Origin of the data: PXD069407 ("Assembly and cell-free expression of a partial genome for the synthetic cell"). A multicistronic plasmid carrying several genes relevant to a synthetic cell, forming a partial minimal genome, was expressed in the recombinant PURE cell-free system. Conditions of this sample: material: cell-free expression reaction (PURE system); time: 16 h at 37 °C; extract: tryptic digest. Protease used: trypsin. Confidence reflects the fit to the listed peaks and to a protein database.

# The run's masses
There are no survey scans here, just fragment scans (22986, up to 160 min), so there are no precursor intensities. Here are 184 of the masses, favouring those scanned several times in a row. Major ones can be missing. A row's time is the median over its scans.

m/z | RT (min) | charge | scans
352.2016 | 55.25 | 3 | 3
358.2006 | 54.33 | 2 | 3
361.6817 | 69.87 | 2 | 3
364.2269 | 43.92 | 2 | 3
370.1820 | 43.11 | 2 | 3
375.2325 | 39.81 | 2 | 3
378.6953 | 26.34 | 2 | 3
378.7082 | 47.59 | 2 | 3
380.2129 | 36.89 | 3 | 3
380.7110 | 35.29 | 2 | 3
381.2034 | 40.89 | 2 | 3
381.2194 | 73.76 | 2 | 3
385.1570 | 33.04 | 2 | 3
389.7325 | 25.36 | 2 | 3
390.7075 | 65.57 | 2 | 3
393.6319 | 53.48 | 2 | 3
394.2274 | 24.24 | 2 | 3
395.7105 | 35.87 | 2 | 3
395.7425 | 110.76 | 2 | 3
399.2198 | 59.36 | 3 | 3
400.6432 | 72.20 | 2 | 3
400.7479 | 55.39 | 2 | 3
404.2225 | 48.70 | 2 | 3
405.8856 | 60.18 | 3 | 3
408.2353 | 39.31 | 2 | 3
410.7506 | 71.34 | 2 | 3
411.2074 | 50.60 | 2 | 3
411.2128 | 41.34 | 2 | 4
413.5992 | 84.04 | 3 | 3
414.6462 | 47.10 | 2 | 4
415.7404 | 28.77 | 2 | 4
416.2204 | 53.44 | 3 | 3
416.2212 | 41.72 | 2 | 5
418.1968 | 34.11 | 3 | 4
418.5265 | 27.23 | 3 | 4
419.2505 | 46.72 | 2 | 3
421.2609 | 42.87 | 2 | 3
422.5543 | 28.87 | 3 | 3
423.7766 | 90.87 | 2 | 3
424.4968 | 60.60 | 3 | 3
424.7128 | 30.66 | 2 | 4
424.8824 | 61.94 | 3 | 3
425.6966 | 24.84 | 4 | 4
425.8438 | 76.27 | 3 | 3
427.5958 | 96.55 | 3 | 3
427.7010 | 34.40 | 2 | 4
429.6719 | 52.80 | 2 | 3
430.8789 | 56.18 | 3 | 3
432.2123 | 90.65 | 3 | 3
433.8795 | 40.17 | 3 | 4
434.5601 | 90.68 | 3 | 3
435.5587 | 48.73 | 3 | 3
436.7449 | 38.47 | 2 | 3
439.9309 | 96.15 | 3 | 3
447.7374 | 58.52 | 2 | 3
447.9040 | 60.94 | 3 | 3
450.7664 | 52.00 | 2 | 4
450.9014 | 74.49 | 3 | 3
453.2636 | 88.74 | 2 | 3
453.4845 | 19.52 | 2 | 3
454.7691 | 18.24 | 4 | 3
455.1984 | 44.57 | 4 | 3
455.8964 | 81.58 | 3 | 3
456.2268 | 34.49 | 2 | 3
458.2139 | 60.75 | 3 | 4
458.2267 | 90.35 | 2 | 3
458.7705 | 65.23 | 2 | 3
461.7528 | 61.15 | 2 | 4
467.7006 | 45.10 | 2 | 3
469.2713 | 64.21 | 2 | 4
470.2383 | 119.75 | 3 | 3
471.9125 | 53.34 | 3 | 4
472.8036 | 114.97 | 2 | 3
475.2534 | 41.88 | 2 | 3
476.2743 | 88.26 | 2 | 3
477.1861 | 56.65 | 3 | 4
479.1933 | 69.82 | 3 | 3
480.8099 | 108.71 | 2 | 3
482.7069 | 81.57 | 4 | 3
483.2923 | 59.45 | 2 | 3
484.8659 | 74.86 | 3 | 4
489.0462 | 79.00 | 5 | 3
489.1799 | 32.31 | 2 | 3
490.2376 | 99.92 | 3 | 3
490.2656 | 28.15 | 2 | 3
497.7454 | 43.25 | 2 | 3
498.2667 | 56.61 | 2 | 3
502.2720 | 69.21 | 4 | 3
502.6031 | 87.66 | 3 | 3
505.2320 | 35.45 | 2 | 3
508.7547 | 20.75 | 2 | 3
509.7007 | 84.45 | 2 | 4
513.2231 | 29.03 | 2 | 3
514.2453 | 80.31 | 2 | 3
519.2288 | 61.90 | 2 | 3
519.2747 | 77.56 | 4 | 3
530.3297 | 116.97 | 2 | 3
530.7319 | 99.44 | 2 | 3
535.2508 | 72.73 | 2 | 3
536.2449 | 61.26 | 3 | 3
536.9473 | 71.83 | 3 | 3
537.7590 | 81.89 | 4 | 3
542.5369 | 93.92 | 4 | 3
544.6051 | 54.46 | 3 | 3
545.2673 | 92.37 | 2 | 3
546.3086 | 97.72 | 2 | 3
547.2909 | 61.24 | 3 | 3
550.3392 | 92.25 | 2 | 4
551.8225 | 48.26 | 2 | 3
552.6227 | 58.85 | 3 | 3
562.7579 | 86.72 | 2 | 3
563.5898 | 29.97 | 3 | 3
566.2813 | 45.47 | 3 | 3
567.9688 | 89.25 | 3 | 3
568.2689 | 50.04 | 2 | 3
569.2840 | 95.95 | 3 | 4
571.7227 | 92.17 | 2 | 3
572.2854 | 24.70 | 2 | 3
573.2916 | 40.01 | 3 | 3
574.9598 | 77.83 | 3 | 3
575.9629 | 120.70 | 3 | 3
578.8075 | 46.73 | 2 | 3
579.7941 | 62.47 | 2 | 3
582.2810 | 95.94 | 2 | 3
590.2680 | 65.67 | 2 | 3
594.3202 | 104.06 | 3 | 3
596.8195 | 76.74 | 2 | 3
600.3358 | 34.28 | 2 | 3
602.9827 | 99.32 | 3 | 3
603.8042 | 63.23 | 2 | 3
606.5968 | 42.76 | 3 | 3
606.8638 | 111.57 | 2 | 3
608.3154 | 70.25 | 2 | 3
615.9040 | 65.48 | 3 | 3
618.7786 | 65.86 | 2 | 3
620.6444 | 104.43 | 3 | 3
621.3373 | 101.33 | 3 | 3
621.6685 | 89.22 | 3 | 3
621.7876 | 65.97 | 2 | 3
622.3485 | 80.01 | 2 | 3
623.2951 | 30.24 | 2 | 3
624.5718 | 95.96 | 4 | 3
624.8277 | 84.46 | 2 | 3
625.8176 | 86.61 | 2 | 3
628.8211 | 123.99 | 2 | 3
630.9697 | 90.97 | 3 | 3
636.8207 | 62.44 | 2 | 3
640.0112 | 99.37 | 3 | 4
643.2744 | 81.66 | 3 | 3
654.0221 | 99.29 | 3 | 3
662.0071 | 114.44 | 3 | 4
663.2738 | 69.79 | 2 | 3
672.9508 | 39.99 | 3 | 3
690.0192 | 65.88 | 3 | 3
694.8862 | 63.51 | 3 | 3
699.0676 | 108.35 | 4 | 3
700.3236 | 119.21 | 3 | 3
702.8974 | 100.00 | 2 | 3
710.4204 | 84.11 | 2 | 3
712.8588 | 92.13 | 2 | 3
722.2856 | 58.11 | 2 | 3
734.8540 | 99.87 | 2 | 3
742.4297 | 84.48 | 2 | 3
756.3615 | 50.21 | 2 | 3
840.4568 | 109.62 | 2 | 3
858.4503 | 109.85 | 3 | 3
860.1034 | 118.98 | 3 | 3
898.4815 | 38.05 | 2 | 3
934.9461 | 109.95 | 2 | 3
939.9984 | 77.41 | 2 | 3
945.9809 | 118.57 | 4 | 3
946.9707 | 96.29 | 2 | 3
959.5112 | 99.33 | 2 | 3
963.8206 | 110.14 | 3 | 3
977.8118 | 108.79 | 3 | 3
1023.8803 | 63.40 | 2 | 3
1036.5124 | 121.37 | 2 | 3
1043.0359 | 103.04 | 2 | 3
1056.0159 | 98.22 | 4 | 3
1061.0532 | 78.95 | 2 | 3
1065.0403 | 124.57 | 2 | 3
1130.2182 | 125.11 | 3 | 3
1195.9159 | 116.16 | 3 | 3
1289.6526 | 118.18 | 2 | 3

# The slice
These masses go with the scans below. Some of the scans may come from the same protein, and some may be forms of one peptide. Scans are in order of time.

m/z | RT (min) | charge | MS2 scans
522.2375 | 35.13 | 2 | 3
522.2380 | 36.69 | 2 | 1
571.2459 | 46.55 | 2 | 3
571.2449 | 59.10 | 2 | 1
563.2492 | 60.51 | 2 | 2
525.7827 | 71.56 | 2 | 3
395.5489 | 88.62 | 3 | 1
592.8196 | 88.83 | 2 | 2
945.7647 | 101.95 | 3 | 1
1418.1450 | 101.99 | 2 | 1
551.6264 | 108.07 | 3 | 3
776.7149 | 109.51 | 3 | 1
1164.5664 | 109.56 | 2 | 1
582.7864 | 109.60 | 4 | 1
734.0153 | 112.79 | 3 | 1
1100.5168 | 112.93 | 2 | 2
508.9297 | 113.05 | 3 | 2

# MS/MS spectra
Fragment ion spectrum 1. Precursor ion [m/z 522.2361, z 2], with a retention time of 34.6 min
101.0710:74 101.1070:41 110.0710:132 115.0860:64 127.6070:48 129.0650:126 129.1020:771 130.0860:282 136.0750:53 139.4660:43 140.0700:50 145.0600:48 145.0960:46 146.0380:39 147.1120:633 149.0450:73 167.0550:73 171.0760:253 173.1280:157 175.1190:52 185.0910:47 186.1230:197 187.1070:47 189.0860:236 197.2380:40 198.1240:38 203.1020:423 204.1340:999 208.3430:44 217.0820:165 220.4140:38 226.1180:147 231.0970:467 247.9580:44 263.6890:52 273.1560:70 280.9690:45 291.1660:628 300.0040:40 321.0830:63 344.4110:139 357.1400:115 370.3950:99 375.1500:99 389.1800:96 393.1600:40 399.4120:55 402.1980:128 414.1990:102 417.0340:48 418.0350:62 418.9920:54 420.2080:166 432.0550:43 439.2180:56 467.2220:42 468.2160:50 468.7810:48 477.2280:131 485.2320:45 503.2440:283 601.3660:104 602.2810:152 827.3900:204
Ranking:
* TDPQYYEK (confidence 0.98)
Annotated peaks: 101.0710 is immonium Q, 101.1070 is immonium K, 129.1020 is y1-H2O+, 130.0860 is y1-NH3+, 136.0750 is immonium Y, 147.1120 is y1+, 189.0860 is a2+, 217.0820 is b2+, 389.1800 is internal-PQY, 414.1990 is y6++, 439.2180 is y3+, 602.2810 is y4+, 827.3900 is y6+

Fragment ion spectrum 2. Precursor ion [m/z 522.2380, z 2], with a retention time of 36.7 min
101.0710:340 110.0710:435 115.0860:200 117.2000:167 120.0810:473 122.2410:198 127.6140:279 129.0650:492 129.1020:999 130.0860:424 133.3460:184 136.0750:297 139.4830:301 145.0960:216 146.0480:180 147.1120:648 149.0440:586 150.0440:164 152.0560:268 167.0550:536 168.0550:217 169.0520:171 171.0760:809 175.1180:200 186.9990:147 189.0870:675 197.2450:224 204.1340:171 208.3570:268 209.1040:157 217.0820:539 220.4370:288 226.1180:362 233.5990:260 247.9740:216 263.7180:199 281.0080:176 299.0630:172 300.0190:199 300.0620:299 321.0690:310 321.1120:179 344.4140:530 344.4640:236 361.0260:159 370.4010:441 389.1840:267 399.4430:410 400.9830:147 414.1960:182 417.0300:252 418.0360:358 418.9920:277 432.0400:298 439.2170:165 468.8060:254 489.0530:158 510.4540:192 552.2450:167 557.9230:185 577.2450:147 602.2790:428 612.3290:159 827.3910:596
Same precursor as scan 1, but 2 min later. The peaks in common include scan 1's b2+, y1+, y3+, y4+, y6+ and y6++.
Ranking:
* TDPQYYEK (confidence 0.95)
Annotated peaks: 101.0710 is immonium Q, 129.1020 is y1-H2O+, 130.0860 is y1-NH3+, 136.0750 is immonium Y, 147.1120 is y1+, 189.0870 is a2+, 217.0820 is b2+, 414.1960 is y6++, 439.2170 is y3+, 552.2450 is internal-PQYY, 602.2790 is y4+, 827.3910 is y6+

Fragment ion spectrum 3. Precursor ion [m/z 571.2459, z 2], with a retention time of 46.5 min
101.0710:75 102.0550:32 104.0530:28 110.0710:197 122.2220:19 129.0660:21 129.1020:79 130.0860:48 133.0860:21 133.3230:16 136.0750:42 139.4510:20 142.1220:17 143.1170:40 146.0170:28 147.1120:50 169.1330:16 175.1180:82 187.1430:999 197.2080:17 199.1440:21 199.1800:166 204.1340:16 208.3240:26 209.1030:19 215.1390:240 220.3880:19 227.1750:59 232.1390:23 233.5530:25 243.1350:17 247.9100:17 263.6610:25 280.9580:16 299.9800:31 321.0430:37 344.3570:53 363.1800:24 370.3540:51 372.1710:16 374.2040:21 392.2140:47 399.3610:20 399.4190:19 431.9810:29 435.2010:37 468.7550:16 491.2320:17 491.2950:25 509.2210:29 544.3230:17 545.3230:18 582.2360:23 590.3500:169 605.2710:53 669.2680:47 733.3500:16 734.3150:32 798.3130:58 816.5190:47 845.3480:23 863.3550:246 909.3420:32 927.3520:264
Ranking:
* TLEESM(+15.99)EMR (confidence 0.95)
* TLEESMEM(+15.99)R (confidence 0.05)
Annotated peaks, assuming the first: 102.0550 is immonium E, 104.0530 is immonium M, 175.1180 is y1+, 187.1430 is a2+, 215.1390 is b2+, 243.1350 is internal-LE, 435.2010 is y3+, 582.2360 is y4+, 605.2710 is y5-CH4SO+, 669.2680 is y5+, 734.3150 is y6-CH4SO+, 798.3130 is y6+, 863.3550 is y7-CH4SO+, 909.3420 is y7-H2O+, 927.3520 is y7+

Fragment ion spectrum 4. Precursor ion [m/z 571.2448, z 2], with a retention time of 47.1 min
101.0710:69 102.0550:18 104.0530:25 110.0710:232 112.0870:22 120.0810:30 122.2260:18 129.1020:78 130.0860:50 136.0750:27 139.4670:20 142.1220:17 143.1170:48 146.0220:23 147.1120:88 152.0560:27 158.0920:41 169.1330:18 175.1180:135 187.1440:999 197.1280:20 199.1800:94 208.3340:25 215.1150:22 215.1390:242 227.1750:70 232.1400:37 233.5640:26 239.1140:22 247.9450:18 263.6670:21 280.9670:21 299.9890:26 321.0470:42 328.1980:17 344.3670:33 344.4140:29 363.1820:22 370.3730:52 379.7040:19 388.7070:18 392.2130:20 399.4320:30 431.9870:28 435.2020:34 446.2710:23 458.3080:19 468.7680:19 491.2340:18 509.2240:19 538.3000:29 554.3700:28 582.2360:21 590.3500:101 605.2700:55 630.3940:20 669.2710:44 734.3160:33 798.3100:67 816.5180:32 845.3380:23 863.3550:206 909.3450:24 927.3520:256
Same precursor as scan 3. The peaks in common include scan 3's b2+, y1+, y3+, y4+, y5+, y6+ and y7+.
Ranking:
* TLEESM(+15.99)EMR (confidence 0.95)
Annotated peaks: 102.0550 is immonium E, 104.0530 is immonium M, 112.0870 is immonium R-NH3, 158.0920 is y1-NH3+, 175.1180 is y1+, 187.1440 is a2+, 197.1280 is b2-H2O+, 215.1390 is b2+, 435.2020 is y3+, 582.2360 is y4+, 605.2700 is y5-CH4SO+, 669.2710 is y5+, 734.3160 is y6-CH4SO+, 798.3100 is y6+, 863.3550 is y7-CH4SO+, 909.3450 is y7-H2O+, 927.3520 is y7+

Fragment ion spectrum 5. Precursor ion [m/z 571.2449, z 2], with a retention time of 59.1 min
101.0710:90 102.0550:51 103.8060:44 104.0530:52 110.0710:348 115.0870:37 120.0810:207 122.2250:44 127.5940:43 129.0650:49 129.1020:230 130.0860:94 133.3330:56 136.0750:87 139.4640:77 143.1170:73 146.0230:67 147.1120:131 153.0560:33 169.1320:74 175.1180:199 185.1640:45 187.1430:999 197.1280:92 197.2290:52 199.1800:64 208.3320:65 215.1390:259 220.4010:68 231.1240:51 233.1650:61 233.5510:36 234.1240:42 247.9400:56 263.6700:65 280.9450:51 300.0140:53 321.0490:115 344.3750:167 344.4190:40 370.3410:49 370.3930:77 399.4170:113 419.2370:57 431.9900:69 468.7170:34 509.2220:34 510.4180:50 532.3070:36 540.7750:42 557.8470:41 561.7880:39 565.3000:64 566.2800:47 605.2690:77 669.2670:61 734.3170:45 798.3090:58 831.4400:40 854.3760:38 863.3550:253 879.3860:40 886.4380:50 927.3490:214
The same precursor as scan 4, but 12 min later. Shared peaks include that scan's b2+, y1+, y5+, y6+ and y7+.
Ranking:
* TLEESM(+15.99)EMR (confidence 0.50)
* TLEESMEM(+15.99)R (confidence 0.45)
Annotated peaks, assuming the first: 102.0550 is immonium E, 104.0530 is immonium M, 175.1180 is y1+, 187.1430 is a2+, 197.1280 is b2-H2O+, 215.1390 is b2+, 605.2690 is y5-CH4SO+, 669.2670 is y5+, 798.3090 is y6+, 863.3550 is y7-CH4SO+, 927.3490 is y7+

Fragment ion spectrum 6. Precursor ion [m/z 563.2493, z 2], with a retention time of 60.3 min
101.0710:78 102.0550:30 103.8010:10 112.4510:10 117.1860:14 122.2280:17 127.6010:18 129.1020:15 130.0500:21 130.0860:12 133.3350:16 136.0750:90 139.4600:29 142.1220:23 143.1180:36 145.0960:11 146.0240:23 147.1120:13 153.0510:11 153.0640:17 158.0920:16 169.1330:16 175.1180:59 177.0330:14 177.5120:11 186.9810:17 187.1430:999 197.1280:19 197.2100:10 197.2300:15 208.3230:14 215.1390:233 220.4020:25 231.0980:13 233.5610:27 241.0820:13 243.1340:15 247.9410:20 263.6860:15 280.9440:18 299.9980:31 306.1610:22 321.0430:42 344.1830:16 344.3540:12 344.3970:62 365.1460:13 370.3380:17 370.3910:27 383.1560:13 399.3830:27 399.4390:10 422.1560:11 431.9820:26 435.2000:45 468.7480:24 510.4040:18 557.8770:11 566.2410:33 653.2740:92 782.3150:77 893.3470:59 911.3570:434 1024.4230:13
Compared with scan 4, this peptide measures about 15.99 Da lighter. Recurring here: scan 4's b2+, y1+ and y3+. Shifted by that mass: scan 4's y4+ to 566.2410, y5+ to 653.2740, y6+ to 782.3150, y7+ to 911.3570.
Ranking:
* TLEESMEMR (confidence 0.99)
Annotated peaks: 102.0550 is immonium E, 158.0920 is y1-NH3+, 175.1180 is y1+, 187.1430 is a2+, 197.1280 is b2-H2O+, 215.1390 is b2+, 243.1340 is internal-LE, 306.1610 is y2+, 344.1830 is b3+, 435.2000 is y3+, 566.2410 is y4+, 653.2740 is y5+, 782.3150 is y6+, 893.3470 is y7-H2O+, 911.3570 is y7+

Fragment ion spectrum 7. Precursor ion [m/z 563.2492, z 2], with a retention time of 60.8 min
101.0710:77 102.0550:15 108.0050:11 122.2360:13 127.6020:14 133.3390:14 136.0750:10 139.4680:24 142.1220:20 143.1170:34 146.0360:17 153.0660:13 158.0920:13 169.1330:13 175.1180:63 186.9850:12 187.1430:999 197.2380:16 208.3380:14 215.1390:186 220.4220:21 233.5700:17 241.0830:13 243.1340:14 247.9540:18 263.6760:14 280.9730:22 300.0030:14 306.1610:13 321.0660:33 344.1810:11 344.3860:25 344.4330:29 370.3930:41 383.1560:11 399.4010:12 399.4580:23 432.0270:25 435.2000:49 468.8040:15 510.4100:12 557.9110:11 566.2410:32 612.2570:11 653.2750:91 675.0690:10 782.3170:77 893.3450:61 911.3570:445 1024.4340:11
Same precursor as scan 6. The peaks in common include that scan's b3+, y1+, y2+, y3+, y4+, y5+, y6+ and y7+.
Ranking:
* TLEESMEMR (confidence 0.99)
Annotated peaks: 102.0550 is immonium E, 158.0920 is y1-NH3+, 175.1180 is y1+, 187.1430 is a2+, 215.1390 is b2+, 243.1340 is internal-LE, 306.1610 is y2+, 344.1810 is b3+, 435.2000 is y3+, 566.2410 is y4+, 653.2750 is y5+, 782.3170 is y6+, 893.3450 is y7-H2O+, 911.3570 is y7+, 1024.4340 is y8+

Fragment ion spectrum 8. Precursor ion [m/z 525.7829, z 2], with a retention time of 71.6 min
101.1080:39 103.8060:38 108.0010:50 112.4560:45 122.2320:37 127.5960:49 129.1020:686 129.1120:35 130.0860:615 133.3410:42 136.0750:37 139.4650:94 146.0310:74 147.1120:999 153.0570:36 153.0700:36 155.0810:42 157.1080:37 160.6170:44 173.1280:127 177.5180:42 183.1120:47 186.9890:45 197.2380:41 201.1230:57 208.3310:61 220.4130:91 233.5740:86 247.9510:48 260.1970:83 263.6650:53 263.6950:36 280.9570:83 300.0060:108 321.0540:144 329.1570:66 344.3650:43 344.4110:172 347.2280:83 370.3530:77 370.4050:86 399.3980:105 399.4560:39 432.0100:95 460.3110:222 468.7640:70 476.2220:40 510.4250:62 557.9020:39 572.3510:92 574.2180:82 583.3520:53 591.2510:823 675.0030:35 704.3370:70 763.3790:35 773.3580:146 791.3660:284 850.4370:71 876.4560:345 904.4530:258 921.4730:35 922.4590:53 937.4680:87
Ranking:
* RGDFDLSLK (confidence 0.99)
Annotated peaks: 101.1080 is immonium K, 129.1020 is y1-H2O+, 129.1120 is a1+, 130.0860 is y1-NH3+, 147.1120 is y1+, 173.1280 is internal-LS-CO, 183.1120 is internal-LS-H2O, 201.1230 is internal-LS, 260.1970 is y2+, 329.1570 is b3+, 347.2280 is y3+, 460.3110 is y4+, 476.2220 is b4+, 574.2180 is b5-NH3+, 591.2510 is b5+, 704.3370 is b6+, 773.3580 is b7-H2O+, 791.3660 is b7+, 876.4560 is y8-H2O+, 904.4530 is b8+

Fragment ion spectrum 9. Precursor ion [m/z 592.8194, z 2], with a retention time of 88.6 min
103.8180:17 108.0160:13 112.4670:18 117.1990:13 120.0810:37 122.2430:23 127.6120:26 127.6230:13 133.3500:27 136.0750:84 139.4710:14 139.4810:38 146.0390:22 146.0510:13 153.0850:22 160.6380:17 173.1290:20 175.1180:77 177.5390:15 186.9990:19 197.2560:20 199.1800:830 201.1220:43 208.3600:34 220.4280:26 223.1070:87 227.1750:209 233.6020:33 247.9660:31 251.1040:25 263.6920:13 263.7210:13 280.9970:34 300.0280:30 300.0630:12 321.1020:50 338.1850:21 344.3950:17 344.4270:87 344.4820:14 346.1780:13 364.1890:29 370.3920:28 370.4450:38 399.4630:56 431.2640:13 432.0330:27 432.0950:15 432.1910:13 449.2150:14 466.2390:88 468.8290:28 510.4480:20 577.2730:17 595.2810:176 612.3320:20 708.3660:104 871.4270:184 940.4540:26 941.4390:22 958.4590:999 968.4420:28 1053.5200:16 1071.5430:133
Ranking:
* ILSYLEQYR (confidence 0.99)
Annotated peaks: 136.0750 is immonium Y, 173.1290 is internal-LS-CO, 175.1180 is y1+, 199.1800 is a2+, 201.1220 is internal-LS, 223.1070 is internal-SY-CO, 227.1750 is b2+, 251.1040 is internal-SY, 338.1850 is y2+, 449.2150 is y3-NH3+, 466.2390 is y3+, 577.2730 is y4-H2O+, 595.2810 is y4+, 708.3660 is y5+, 871.4270 is y6+, 940.4540 is y7-H2O+, 941.4390 is y7-NH3+, 958.4590 is y7+, 1071.5430 is y8+

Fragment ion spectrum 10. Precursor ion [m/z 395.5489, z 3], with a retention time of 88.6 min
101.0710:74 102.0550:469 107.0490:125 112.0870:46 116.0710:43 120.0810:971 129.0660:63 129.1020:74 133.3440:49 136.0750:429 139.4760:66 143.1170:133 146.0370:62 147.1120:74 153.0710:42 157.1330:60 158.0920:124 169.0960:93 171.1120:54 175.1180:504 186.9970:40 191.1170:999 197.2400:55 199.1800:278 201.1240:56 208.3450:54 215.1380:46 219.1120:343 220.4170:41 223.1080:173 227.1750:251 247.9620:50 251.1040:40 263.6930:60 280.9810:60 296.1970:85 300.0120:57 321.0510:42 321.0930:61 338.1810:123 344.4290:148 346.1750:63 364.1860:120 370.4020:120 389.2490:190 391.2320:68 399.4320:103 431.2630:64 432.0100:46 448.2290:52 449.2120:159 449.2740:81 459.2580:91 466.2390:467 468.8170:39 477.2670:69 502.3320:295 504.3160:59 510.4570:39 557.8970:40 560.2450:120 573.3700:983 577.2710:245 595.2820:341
The same neutral mass as scan 9, in a different charge state and at about the same time. Shared peaks include scan 9's b2+, y1+, y2+, y3+ and y4+.
Ranking:
* ILSYLEQYR (confidence 0.99)
Annotated peaks: 101.0710 is immonium Q, 102.0550 is immonium E, 112.0870 is immonium R-NH3, 136.0750 is immonium Y, 158.0920 is y1-NH3+, 175.1180 is y1+, 199.1800 is a2+, 227.1750 is b2+, 296.1970 is b3-H2O+, 338.1810 is y2+, 346.1750 is y5-NH3++, 364.1860 is internal-LSY, 448.2290 is y3-H2O+, 449.2120 is y3-NH3+, 449.2740 is a4+, 459.2580 is b4-H2O+, 466.2390 is y3+, 477.2670 is b4+, 577.2710 is y4-H2O+, 595.2820 is y4+

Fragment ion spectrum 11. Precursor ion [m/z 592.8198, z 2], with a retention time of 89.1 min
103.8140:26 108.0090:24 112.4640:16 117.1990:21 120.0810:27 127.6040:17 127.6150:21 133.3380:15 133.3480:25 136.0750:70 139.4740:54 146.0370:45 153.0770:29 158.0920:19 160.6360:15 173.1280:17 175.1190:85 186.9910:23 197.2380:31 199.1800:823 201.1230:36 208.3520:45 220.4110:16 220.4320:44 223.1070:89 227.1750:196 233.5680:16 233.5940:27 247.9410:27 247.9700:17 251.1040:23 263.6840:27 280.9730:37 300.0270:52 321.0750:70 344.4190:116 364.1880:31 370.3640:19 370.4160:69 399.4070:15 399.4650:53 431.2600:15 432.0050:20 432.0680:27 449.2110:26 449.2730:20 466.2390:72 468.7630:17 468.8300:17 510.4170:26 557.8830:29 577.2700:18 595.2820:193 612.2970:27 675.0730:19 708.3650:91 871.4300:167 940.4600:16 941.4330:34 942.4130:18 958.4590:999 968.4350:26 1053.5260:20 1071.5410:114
Same neutral mass as scan 10, in a different charge state and at about the same time. Recurring here: scan 10's b2+, y1+, y3+ and y4+.
Ranking:
* ILSYLEQYR (confidence 0.99)
Annotated peaks: 136.0750 is immonium Y, 158.0920 is y1-NH3+, 173.1280 is internal-LS-CO, 175.1190 is y1+, 199.1800 is a2+, 201.1230 is internal-LS, 223.1070 is internal-SY-CO, 227.1750 is b2+, 251.1040 is internal-SY, 364.1880 is internal-LSY, 449.2110 is y3-NH3+, 466.2390 is y3+, 577.2700 is y4-H2O+, 595.2820 is y4+, 708.3650 is y5+, 871.4300 is y6+, 941.4330 is y7-NH3+, 958.4590 is y7+, 1053.5260 is y8-H2O+, 1071.5410 is y8+

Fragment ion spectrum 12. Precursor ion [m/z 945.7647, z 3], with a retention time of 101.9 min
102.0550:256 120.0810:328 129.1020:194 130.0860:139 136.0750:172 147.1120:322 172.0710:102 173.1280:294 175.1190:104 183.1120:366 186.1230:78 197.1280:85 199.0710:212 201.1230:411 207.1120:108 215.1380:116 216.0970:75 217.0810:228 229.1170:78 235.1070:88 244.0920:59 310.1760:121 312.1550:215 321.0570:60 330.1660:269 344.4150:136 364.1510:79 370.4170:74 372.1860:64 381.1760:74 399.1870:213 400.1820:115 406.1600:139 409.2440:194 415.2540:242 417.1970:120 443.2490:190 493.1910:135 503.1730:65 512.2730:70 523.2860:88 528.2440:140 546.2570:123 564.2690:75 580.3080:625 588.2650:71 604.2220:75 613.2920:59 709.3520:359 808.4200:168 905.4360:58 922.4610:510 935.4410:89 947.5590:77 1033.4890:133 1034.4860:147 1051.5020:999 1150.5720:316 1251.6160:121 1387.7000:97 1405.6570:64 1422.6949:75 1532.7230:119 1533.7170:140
Ranking:
* ISEISFEEFDSEGNTVENVEGNVYK (confidence 0.99)
Annotated peaks: 102.0550 is immonium E, 120.0810 is immonium F, 129.1020 is y1-H2O+, 130.0860 is y1-NH3+, 136.0750 is immonium Y, 147.1120 is y1+, 172.0710 is internal-GN, 173.1280 is a2+, 183.1120 is b2-H2O+, 199.0710 is internal-SE-H2O, 201.1230 is b2+, 207.1120 is internal-SF-CO, 216.0970 is internal-NT, 217.0810 is internal-SE, 229.1170 is internal-VE, 235.1070 is internal-SF, 244.0920 is internal-EN, 310.1760 is y2+, 312.1550 is b3-H2O+, 330.1660 is b3+, 364.1510 is internal-SFE, 372.1860 is internal-GNTV, 400.1820 is internal-NVEG, 406.1600 is internal-FEE, 409.2440 is y3+, 415.2540 is a4+, 417.1970 is internal-SEIS, 443.2490 is b4+, 493.1910 is internal-SFEE, 512.2730 is b5-H2O+, 523.2860 is y4+, 580.3080 is y5+, 709.3520 is y6+, 808.4200 is y7+, 905.4360 is y8-NH3+, 922.4610 is y8+, 935.4410 is b8+, 1033.4890 is y9-H2O+, 1034.4860 is y9-NH3+, 1051.5020 is y9+, 1150.5720 is y10+, 1251.6160 is y11+, 1405.6570 is y13-NH3+, 1422.6949 is y13+, 1533.7170 is y14-H2O+

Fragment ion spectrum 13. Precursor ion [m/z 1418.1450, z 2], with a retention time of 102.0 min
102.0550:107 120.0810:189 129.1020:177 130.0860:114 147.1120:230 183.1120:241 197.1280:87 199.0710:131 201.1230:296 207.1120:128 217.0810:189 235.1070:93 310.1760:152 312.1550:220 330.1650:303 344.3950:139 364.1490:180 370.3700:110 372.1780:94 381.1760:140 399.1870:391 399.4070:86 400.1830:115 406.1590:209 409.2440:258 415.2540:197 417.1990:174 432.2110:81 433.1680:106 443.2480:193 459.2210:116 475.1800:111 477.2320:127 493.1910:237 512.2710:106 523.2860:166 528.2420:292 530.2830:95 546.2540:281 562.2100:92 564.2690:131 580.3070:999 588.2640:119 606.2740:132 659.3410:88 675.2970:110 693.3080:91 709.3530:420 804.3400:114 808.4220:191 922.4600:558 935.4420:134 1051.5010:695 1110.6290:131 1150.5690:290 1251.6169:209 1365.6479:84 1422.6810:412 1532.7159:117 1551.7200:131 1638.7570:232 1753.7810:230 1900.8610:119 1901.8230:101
The same neutral mass as scan 12, at another charge and at about the same time. The peaks in common include that scan's y5+, y6+, y7+, y8+, y9+, y10+, y11+ and y13+.
Ranking:
* ISEISFEEFDSEGNTVENVEGNVYK (confidence 0.99)
Annotated peaks: 102.0550 is immonium E, 120.0810 is immonium F, 129.1020 is y1-H2O+, 130.0860 is y1-NH3+, 147.1120 is y1+, 183.1120 is b2-H2O+, 199.0710 is internal-SE-H2O, 201.1230 is b2+, 207.1120 is internal-SF-CO, 217.0810 is internal-SE, 235.1070 is internal-SF, 310.1760 is y2+, 312.1550 is b3-H2O+, 330.1650 is b3+, 364.1490 is internal-SFE, 400.1830 is internal-NVEG, 406.1590 is internal-FEE, 409.2440 is y3+, 415.2540 is a4+, 417.1990 is internal-SEIS, 443.2480 is b4+, 477.2320 is internal-EISF, 493.1910 is internal-SFEE, 512.2710 is b5-H2O+, 523.2860 is y4+, 530.2830 is b5+, 580.3070 is y5+, 659.3410 is b6-H2O+, 709.3530 is y6+, 808.4220 is y7+, 922.4600 is y8+, 935.4420 is b8+, 1051.5010 is y9+, 1150.5690 is y10+, 1251.6169 is y11+, 1365.6479 is y12+, 1422.6810 is y13+, 1551.7200 is y14+, 1638.7570 is y15+, 1753.7810 is y16+, 1900.8610 is y17+

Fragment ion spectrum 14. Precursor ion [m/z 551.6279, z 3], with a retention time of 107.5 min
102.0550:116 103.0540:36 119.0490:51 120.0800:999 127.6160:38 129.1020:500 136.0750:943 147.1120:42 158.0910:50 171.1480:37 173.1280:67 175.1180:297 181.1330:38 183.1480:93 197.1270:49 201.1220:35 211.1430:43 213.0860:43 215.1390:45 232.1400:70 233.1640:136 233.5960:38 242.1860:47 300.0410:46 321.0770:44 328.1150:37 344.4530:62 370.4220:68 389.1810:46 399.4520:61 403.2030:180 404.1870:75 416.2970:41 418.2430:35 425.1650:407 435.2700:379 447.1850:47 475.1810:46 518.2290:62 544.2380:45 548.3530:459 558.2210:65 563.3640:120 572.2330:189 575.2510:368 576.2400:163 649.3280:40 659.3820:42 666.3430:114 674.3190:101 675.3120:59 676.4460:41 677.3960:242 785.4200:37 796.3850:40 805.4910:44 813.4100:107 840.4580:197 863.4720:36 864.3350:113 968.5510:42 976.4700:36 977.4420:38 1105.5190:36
Ranking:
* KIPPDDFYELFLR (confidence 0.99)
Annotated peaks: 102.0550 is immonium E, 120.0800 is immonium F, 136.0750 is immonium Y, 158.0910 is y1-NH3+, 175.1180 is y1+, 183.1480 is internal-IP-CO, 211.1430 is internal-IP, 213.0860 is internal-PD, 242.1860 is b2+, 328.1150 is internal-PDD, 418.2430 is y3-NH3+, 425.1650 is internal-PPDD, 435.2700 is y3+, 475.1810 is internal-PDDF, 548.3530 is y4+, 572.2330 is internal-PPDDF, 659.3820 is y5-H2O+, 666.3430 is b6+, 677.3960 is y5+, 785.4200 is a7+, 796.3850 is b7-NH3+, 813.4100 is b7+, 840.4580 is y6+, 976.4700 is b8+, 1105.5190 is b9+

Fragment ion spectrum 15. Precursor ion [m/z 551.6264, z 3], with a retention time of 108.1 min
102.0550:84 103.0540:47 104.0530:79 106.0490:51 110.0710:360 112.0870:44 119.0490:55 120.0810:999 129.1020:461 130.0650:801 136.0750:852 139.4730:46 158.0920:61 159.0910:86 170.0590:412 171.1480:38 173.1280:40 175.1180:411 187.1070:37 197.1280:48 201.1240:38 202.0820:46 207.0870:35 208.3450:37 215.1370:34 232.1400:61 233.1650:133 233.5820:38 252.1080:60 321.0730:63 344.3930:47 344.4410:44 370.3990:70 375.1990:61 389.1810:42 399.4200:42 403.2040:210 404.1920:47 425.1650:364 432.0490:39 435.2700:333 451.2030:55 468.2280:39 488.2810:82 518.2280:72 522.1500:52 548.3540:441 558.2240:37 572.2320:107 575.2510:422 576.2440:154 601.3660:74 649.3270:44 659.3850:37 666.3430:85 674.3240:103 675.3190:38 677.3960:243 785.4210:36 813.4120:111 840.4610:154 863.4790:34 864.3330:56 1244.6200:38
The same precursor as scan 14. Shared peaks include that scan's b6+, b7+, y1+, y3+, y4+, y5+ and y6+.
Ranking:
* KIPPDDFYELFLR (confidence 0.99)
Annotated peaks: 102.0550 is immonium E, 112.0870 is immonium R-NH3, 120.0810 is immonium F, 136.0750 is immonium Y, 158.0920 is y1-NH3+, 175.1180 is y1+, 425.1650 is internal-PPDD, 435.2700 is y3+, 548.3540 is y4+, 572.2320 is internal-PPDDF, 659.3850 is y5-H2O+, 666.3430 is b6+, 677.3960 is y5+, 785.4210 is a7+, 813.4120 is b7+, 840.4610 is y6+

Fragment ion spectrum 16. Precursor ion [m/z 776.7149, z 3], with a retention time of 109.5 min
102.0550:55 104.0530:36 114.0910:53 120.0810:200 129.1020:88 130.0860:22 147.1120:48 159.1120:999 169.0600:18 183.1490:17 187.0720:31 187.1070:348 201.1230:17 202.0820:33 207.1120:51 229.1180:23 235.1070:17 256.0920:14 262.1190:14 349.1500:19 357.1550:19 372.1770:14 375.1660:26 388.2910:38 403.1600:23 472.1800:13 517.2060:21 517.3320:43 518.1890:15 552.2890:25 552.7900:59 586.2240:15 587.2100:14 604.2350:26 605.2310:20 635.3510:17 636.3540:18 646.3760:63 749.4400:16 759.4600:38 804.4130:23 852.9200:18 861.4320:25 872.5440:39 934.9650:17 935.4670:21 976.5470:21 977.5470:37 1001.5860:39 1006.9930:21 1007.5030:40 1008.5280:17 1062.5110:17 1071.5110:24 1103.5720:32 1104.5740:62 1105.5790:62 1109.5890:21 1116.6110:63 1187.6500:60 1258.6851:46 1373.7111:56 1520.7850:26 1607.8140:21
Ranking:
* SVEGSFNSFDAADELIEELKK (confidence 0.99)
Annotated peaks: 102.0550 is immonium E, 120.0810 is immonium F, 129.1020 is y1-H2O+, 130.0860 is y1-NH3+, 147.1120 is y1+, 159.1120 is a2+, 169.0600 is internal-EG-H2O, 187.0720 is internal-EG, 187.1070 is b2+, 201.1230 is internal-VE-CO, 202.0820 is internal-NS, 207.1120 is internal-SF-CO, 229.1180 is internal-VE, 235.1070 is internal-SF, 262.1190 is internal-FN, 349.1500 is internal-SFN, 372.1770 is internal-IEE, 388.2910 is y3+, 517.3320 is y4+, 646.3760 is y5+, 759.4600 is y6+, 804.4130 is y14++, 852.9200 is y15-NH3++, 861.4320 is y15++, 872.5440 is y7+, 934.9650 is y16++, 935.4670 is y16++ M+1, 1001.5860 is y8+, 1006.9930 is y18++, 1007.5030 is y18++ M+1, 1062.5110 is y19-H2O++, 1071.5110 is y19++, 1116.6110 is y9+, 1187.6500 is y10+, 1258.6851 is y11+, 1373.7111 is y12+, 1520.7850 is y13+, 1607.8140 is y14+

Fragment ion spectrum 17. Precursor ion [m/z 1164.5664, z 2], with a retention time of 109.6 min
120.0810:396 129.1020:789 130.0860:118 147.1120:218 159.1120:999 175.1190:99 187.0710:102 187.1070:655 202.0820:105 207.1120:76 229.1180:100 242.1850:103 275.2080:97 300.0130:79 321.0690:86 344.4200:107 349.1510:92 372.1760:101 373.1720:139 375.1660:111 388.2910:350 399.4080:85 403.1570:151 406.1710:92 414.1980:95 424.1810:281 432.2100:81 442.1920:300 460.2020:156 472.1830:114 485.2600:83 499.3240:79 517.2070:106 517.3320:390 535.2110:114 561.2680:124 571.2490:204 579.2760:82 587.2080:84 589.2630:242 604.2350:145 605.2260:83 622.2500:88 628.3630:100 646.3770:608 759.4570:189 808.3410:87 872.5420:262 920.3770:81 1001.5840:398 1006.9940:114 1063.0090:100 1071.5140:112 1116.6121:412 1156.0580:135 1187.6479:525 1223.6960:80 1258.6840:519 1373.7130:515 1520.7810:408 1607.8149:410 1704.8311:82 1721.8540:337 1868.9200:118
The same neutral mass as scan 16, at another charge and at about the same time. Shared peaks include that scan's y9+, y10+, y11+, y12+, y13+, y14+, y18++ and y19++.
Ranking:
* SVEGSFNSFDAADELIEELKK (confidence 0.99)
Annotated peaks: 120.0810 is immonium F, 129.1020 is y1-H2O+, 130.0860 is y1-NH3+, 147.1120 is y1+, 159.1120 is a2+, 187.0710 is internal-EG, 187.1070 is b2+, 202.0820 is internal-NS, 229.1180 is internal-VE, 242.1850 is internal-LK, 275.2080 is y2+, 349.1510 is internal-SFN, 372.1760 is internal-IEE, 373.1720 is b4+, 388.2910 is y3+, 406.1710 is internal-GSFN, 432.2100 is a5+, 442.1920 is b5-H2O+, 460.2020 is b5+, 485.2600 is internal-ELIE, 499.3240 is y4-H2O+, 517.3320 is y4+, 589.2630 is b6-H2O+, 628.3630 is y5-H2O+, 646.3770 is y5+, 759.4570 is y6+, 808.3410 is b8+, 872.5420 is y7+, 1001.5840 is y8+, 1006.9940 is y18++, 1071.5140 is y19++, 1116.6121 is y9+, 1156.0580 is precursor-NH3++, 1187.6479 is y10+, 1258.6840 is y11+, 1373.7130 is y12+, 1520.7810 is y13+, 1607.8149 is y14+, 1704.8311 is y15-NH3+, 1721.8540 is y15+, 1868.9200 is y16+

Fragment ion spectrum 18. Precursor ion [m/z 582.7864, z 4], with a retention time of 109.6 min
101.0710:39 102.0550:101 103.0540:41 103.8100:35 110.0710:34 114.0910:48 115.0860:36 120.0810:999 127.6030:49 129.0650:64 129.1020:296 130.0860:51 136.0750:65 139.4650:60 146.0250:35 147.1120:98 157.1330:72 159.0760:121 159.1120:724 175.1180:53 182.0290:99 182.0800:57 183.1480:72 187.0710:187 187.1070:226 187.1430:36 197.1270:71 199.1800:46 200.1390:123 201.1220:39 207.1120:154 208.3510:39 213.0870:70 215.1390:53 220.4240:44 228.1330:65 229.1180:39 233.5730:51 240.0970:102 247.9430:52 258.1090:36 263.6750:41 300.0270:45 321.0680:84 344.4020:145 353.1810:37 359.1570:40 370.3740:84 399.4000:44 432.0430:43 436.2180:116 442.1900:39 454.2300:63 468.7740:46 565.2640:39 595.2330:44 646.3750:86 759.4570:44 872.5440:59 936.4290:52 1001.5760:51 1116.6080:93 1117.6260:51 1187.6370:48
The same neutral mass as scan 17, at another charge and at about the same time. Shared peaks include scan 17's b2+, y1+, y5+, y6+, y7+, y8+, y9+ and y10+.
Ranking:
* SVEGSFNSFDAADELIEELKK (confidence 0.90)
Annotated peaks: 102.0550 is immonium E, 120.0810 is immonium F, 129.1020 is y1-H2O+, 130.0860 is y1-NH3+, 147.1120 is y1+, 159.0760 is internal-EG-CO, 159.1120 is a2+, 187.0710 is internal-EG, 187.1070 is b2+, 201.1220 is internal-VE-CO, 229.1180 is internal-VE, 258.1090 is internal-DAA, 442.1900 is b5-H2O+, 646.3750 is y5+, 759.4570 is y6+, 872.5440 is y7+, 1001.5760 is y8+, 1116.6080 is y9+, 1187.6370 is y10+

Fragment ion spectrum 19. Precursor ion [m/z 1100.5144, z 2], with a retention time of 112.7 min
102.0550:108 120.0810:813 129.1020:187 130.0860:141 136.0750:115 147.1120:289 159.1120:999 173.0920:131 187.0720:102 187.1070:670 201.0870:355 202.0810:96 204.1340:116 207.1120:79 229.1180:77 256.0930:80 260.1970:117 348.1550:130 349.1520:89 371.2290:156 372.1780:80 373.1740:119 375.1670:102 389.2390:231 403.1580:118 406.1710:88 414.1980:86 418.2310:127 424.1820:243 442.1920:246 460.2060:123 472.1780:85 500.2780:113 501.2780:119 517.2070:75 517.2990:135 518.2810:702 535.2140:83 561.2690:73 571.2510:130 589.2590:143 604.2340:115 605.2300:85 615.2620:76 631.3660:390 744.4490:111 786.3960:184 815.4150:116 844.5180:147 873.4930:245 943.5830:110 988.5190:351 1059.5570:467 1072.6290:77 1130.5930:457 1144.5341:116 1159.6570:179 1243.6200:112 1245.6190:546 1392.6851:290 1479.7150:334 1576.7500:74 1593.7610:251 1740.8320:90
Relative to scan 18, this peptide measures about 128.10 Da lighter. The peaks in common include that scan's b2+ and y1+. Shifted by that mass: scan 18's y5+ to 518.2810 (y4+ here), y6+ to 631.3660 (y5+ here), y7+ to 744.4490 (y6+ here), y8+ to 873.4930 (y7+ here), y9+ to 988.5190 (y8+ here).
Ranking:
* SVEGSFNSFDAADELIEELK (confidence 0.99)
Annotated peaks: 102.0550 is immonium E, 120.0810 is immonium F, 129.1020 is y1-H2O+, 130.0860 is y1-NH3+, 147.1120 is y1+, 159.1120 is a2+, 187.0720 is internal-EG, 187.1070 is b2+, 202.0810 is internal-NS, 229.1180 is internal-VE, 260.1970 is y2+, 349.1520 is internal-SFN, 371.2290 is y3-H2O+, 372.1780 is internal-IEE, 373.1740 is b4+, 389.2390 is y3+, 406.1710 is internal-GSFN, 442.1920 is b5-H2O+, 460.2060 is b5+, 518.2810 is y4+, 589.2590 is b6-H2O+, 631.3660 is y5+, 744.4490 is y6+, 873.4930 is y7+, 988.5190 is y8+, 1059.5570 is y9+, 1130.5930 is y10+, 1245.6190 is y11+, 1392.6851 is y12+, 1479.7150 is y13+, 1576.7500 is y14-NH3+, 1593.7610 is y14+, 1740.8320 is y15+

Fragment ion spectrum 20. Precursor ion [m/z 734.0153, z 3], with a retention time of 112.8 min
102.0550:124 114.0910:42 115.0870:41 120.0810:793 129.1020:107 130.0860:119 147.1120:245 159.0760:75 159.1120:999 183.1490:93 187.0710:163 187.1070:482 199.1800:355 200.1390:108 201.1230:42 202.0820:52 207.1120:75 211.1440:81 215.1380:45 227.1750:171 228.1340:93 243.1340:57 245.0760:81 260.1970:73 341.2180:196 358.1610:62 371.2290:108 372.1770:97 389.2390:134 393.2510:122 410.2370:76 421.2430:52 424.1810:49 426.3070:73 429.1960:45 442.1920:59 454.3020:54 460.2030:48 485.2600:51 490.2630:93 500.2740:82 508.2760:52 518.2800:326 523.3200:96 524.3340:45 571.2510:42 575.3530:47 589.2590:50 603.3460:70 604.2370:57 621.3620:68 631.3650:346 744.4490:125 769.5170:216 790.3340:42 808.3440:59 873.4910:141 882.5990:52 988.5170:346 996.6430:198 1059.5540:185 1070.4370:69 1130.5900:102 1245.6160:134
The same neutral mass as scan 19, at another charge and at about the same time. Shared peaks include that scan's y4+, y5+, y6+, y7+, y8+, y9+, y10+ and y11+.
Ranking:
* SVEGSFNSFDAADELIEELK (confidence 0.99)
Annotated peaks: 102.0550 is immonium E, 120.0810 is immonium F, 129.1020 is y1-H2O+, 130.0860 is y1-NH3+, 147.1120 is y1+, 159.0760 is internal-EG-CO, 159.1120 is a2+, 187.0710 is internal-EG, 187.1070 is b2+, 199.1800 is internal-LI-CO, 202.0820 is internal-NS, 215.1380 is internal-EL-CO, 227.1750 is internal-LI, 243.1340 is internal-EL, 245.0760 is internal-DE, 260.1970 is y2+, 358.1610 is internal-DEL, 371.2290 is y3-H2O+, 372.1770 is internal-IEE, 389.2390 is y3+, 429.1960 is internal-ADEL, 442.1920 is b5-H2O+, 460.2030 is b5+, 485.2600 is internal-ELIE, 500.2740 is y4-H2O+, 518.2800 is y4+, 589.2590 is b6-H2O+, 631.3650 is y5+, 744.4490 is y6+, 790.3340 is b8-H2O+, 808.3440 is b8+, 873.4910 is y7+, 988.5170 is y8+, 1059.5540 is y9+, 1070.4370 is b10+, 1130.5900 is y10+, 1245.6160 is y11+

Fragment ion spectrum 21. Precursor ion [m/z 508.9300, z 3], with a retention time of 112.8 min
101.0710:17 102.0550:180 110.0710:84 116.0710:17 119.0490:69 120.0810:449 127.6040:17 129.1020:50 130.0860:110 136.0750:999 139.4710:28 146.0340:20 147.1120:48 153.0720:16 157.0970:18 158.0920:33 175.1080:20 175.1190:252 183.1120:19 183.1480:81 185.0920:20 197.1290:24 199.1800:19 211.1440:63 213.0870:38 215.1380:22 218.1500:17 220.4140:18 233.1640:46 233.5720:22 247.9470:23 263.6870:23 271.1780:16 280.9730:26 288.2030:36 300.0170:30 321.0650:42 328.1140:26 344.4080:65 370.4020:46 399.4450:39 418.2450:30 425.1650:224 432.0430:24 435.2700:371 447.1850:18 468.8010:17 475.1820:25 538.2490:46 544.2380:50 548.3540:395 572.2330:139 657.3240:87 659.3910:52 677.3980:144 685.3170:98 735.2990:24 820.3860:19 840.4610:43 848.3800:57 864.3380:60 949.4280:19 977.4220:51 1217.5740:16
Relative to scan 15, this peptide measures about 128.09 Da lighter. Shared peaks include that scan's y1+, y3+, y4+, y5+ and y6+. Shifted by that mass: scan 15's b6+ to 538.2490 (b5+ here), b7+ to 685.3170 (b6+ here).
Ranking:
* IPPDDFYELFLR (confidence 0.99)
Annotated peaks: 102.0550 is immonium E, 120.0810 is immonium F, 136.0750 is immonium Y, 158.0920 is y1-NH3+, 175.1190 is y1+, 183.1480 is a2+, 185.0920 is internal-PD-CO, 211.1440 is b2+, 213.0870 is internal-PD, 271.1780 is y2-NH3+, 288.2030 is y2+, 328.1140 is internal-PDD, 418.2450 is y3-NH3+, 425.1650 is internal-PPDD, 435.2700 is y3+, 475.1820 is internal-PDDF, 538.2490 is b5+, 548.3540 is y4+, 572.2330 is internal-PPDDF, 657.3240 is a6+, 659.3910 is y5-H2O+, 677.3980 is y5+, 685.3170 is b6+, 735.2990 is internal-PPDDFY, 820.3860 is a7+, 840.4610 is y6+, 848.3800 is b7+, 949.4280 is a8+, 977.4220 is b8+, 1217.5740 is y9+

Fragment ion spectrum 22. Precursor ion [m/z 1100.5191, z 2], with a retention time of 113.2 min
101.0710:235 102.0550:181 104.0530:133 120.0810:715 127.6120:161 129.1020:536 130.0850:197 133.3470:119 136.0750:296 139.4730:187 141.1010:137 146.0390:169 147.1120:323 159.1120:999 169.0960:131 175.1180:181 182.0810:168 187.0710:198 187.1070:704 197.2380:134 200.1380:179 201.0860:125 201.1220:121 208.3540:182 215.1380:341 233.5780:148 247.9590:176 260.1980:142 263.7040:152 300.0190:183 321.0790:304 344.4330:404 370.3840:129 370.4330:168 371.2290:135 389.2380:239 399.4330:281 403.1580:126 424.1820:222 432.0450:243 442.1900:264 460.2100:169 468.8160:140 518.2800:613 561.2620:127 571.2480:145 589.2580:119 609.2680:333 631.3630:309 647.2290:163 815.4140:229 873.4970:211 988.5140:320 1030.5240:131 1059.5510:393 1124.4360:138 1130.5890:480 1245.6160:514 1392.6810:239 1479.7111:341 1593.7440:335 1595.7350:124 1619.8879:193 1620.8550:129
The same neutral mass as scan 20, in a different charge state and at about the same time. Shared peaks include scan 20's y3+, y4+, y5+, y7+, y8+, y9+, y10+ and y11+.
Ranking:
* SVEGSFNSFDAADELIEELK (confidence 0.99)
Annotated peaks: 102.0550 is immonium E, 120.0810 is immonium F, 129.1020 is y1-H2O+, 130.0850 is y1-NH3+, 147.1120 is y1+, 159.1120 is a2+, 169.0960 is b2-H2O+, 187.0710 is internal-EG, 187.1070 is b2+, 260.1980 is y2+, 371.2290 is y3-H2O+, 389.2380 is y3+, 442.1900 is b5-H2O+, 518.2800 is y4+, 589.2580 is b6-H2O+, 631.3630 is y5+, 873.4970 is y7+, 988.5140 is y8+, 1059.5510 is y9+, 1130.5890 is y10+, 1245.6160 is y11+, 1392.6810 is y12+, 1479.7111 is y13+, 1593.7440 is y14+

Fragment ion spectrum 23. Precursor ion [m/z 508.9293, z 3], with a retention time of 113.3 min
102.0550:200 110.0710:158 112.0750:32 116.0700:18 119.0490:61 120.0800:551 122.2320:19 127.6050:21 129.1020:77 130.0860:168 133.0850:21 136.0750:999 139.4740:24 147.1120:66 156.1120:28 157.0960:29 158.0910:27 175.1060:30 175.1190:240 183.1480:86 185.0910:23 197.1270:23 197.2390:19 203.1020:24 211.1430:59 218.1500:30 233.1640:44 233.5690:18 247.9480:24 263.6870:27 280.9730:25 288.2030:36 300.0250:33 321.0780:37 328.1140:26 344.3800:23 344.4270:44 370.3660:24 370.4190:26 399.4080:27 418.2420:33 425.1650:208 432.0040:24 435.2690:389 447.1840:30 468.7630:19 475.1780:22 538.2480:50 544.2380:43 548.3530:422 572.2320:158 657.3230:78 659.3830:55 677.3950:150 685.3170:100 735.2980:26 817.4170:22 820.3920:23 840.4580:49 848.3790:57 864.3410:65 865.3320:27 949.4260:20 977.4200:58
Same precursor as scan 21. The peaks in common include that scan's b7+, b8+, y1+, y2+, y3+, y4+, y5+ and y6+.
Ranking:
* IPPDDFYELFLR (confidence 0.99)
Annotated peaks: 102.0550 is immonium E, 120.0800 is immonium F, 136.0750 is immonium Y, 158.0910 is y1-NH3+, 175.1190 is y1+, 183.1480 is a2+, 211.1430 is b2+, 288.2030 is y2+, 328.1140 is internal-PDD, 418.2420 is y3-NH3+, 425.1650 is internal-PPDD, 435.2690 is y3+, 475.1780 is internal-PDDF, 538.2480 is b5+, 548.3530 is y4+, 572.2320 is internal-PPDDF, 657.3230 is a6+, 659.3830 is y5-H2O+, 677.3950 is y5+, 685.3170 is b6+, 735.2980 is internal-PPDDFY, 840.4580 is y6+, 848.3790 is b7+, 949.4260 is a8+, 977.4200 is b8+

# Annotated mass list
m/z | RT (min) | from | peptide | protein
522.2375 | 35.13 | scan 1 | TDPQYYEK | Primer terminal protein (P03681)
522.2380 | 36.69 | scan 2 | TDPQYYEK | Primer terminal protein (P03681)
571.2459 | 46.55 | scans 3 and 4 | TLEESM(+15.99)EMR | Primer terminal protein (P03681)
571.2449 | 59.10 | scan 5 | TLEESM(+15.99)EMR (site uncertain) | Primer terminal protein (P03681)
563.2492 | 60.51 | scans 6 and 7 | TLEESMEMR | Primer terminal protein (P03681)
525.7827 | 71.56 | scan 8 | RGDFDLSLK | Primer terminal protein (P03681)
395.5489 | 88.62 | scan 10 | ILSYLEQYR | Primer terminal protein (P03681)
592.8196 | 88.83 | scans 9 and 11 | ILSYLEQYR | Primer terminal protein (P03681)
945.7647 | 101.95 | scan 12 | ISEISFEEFDSEGNTVENVEGNVYK | Primer terminal protein (P03681)
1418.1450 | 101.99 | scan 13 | ISEISFEEFDSEGNTVENVEGNVYK | Primer terminal protein (P03681)
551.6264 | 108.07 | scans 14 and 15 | KIPPDDFYELFLR | Primer terminal protein (P03681)
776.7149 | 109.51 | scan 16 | SVEGSFNSFDAADELIEELKK | Primer terminal protein (P03681)
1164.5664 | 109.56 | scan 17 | SVEGSFNSFDAADELIEELKK | Primer terminal protein (P03681)
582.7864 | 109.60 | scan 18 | SVEGSFNSFDAADELIEELKK | Primer terminal protein (P03681)
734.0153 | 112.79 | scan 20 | SVEGSFNSFDAADELIEELK | Primer terminal protein (P03681)
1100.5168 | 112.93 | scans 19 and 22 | SVEGSFNSFDAADELIEELK | Primer terminal protein (P03681)
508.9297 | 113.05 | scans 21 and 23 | IPPDDFYELFLR | Primer terminal protein (P03681)

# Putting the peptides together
- Scans 1, 2, 3, 4, 5, 6, 7, 8, 9, 10, 11, 12, 13, 14, 15, 16, 17, 18, 19, 20, 21, 22 and 23: 9 peptides of Primer terminal protein (3, P03681, Bacillus phage phi29). These scans cover residues 161-177 and 189-264 of its 266 residues.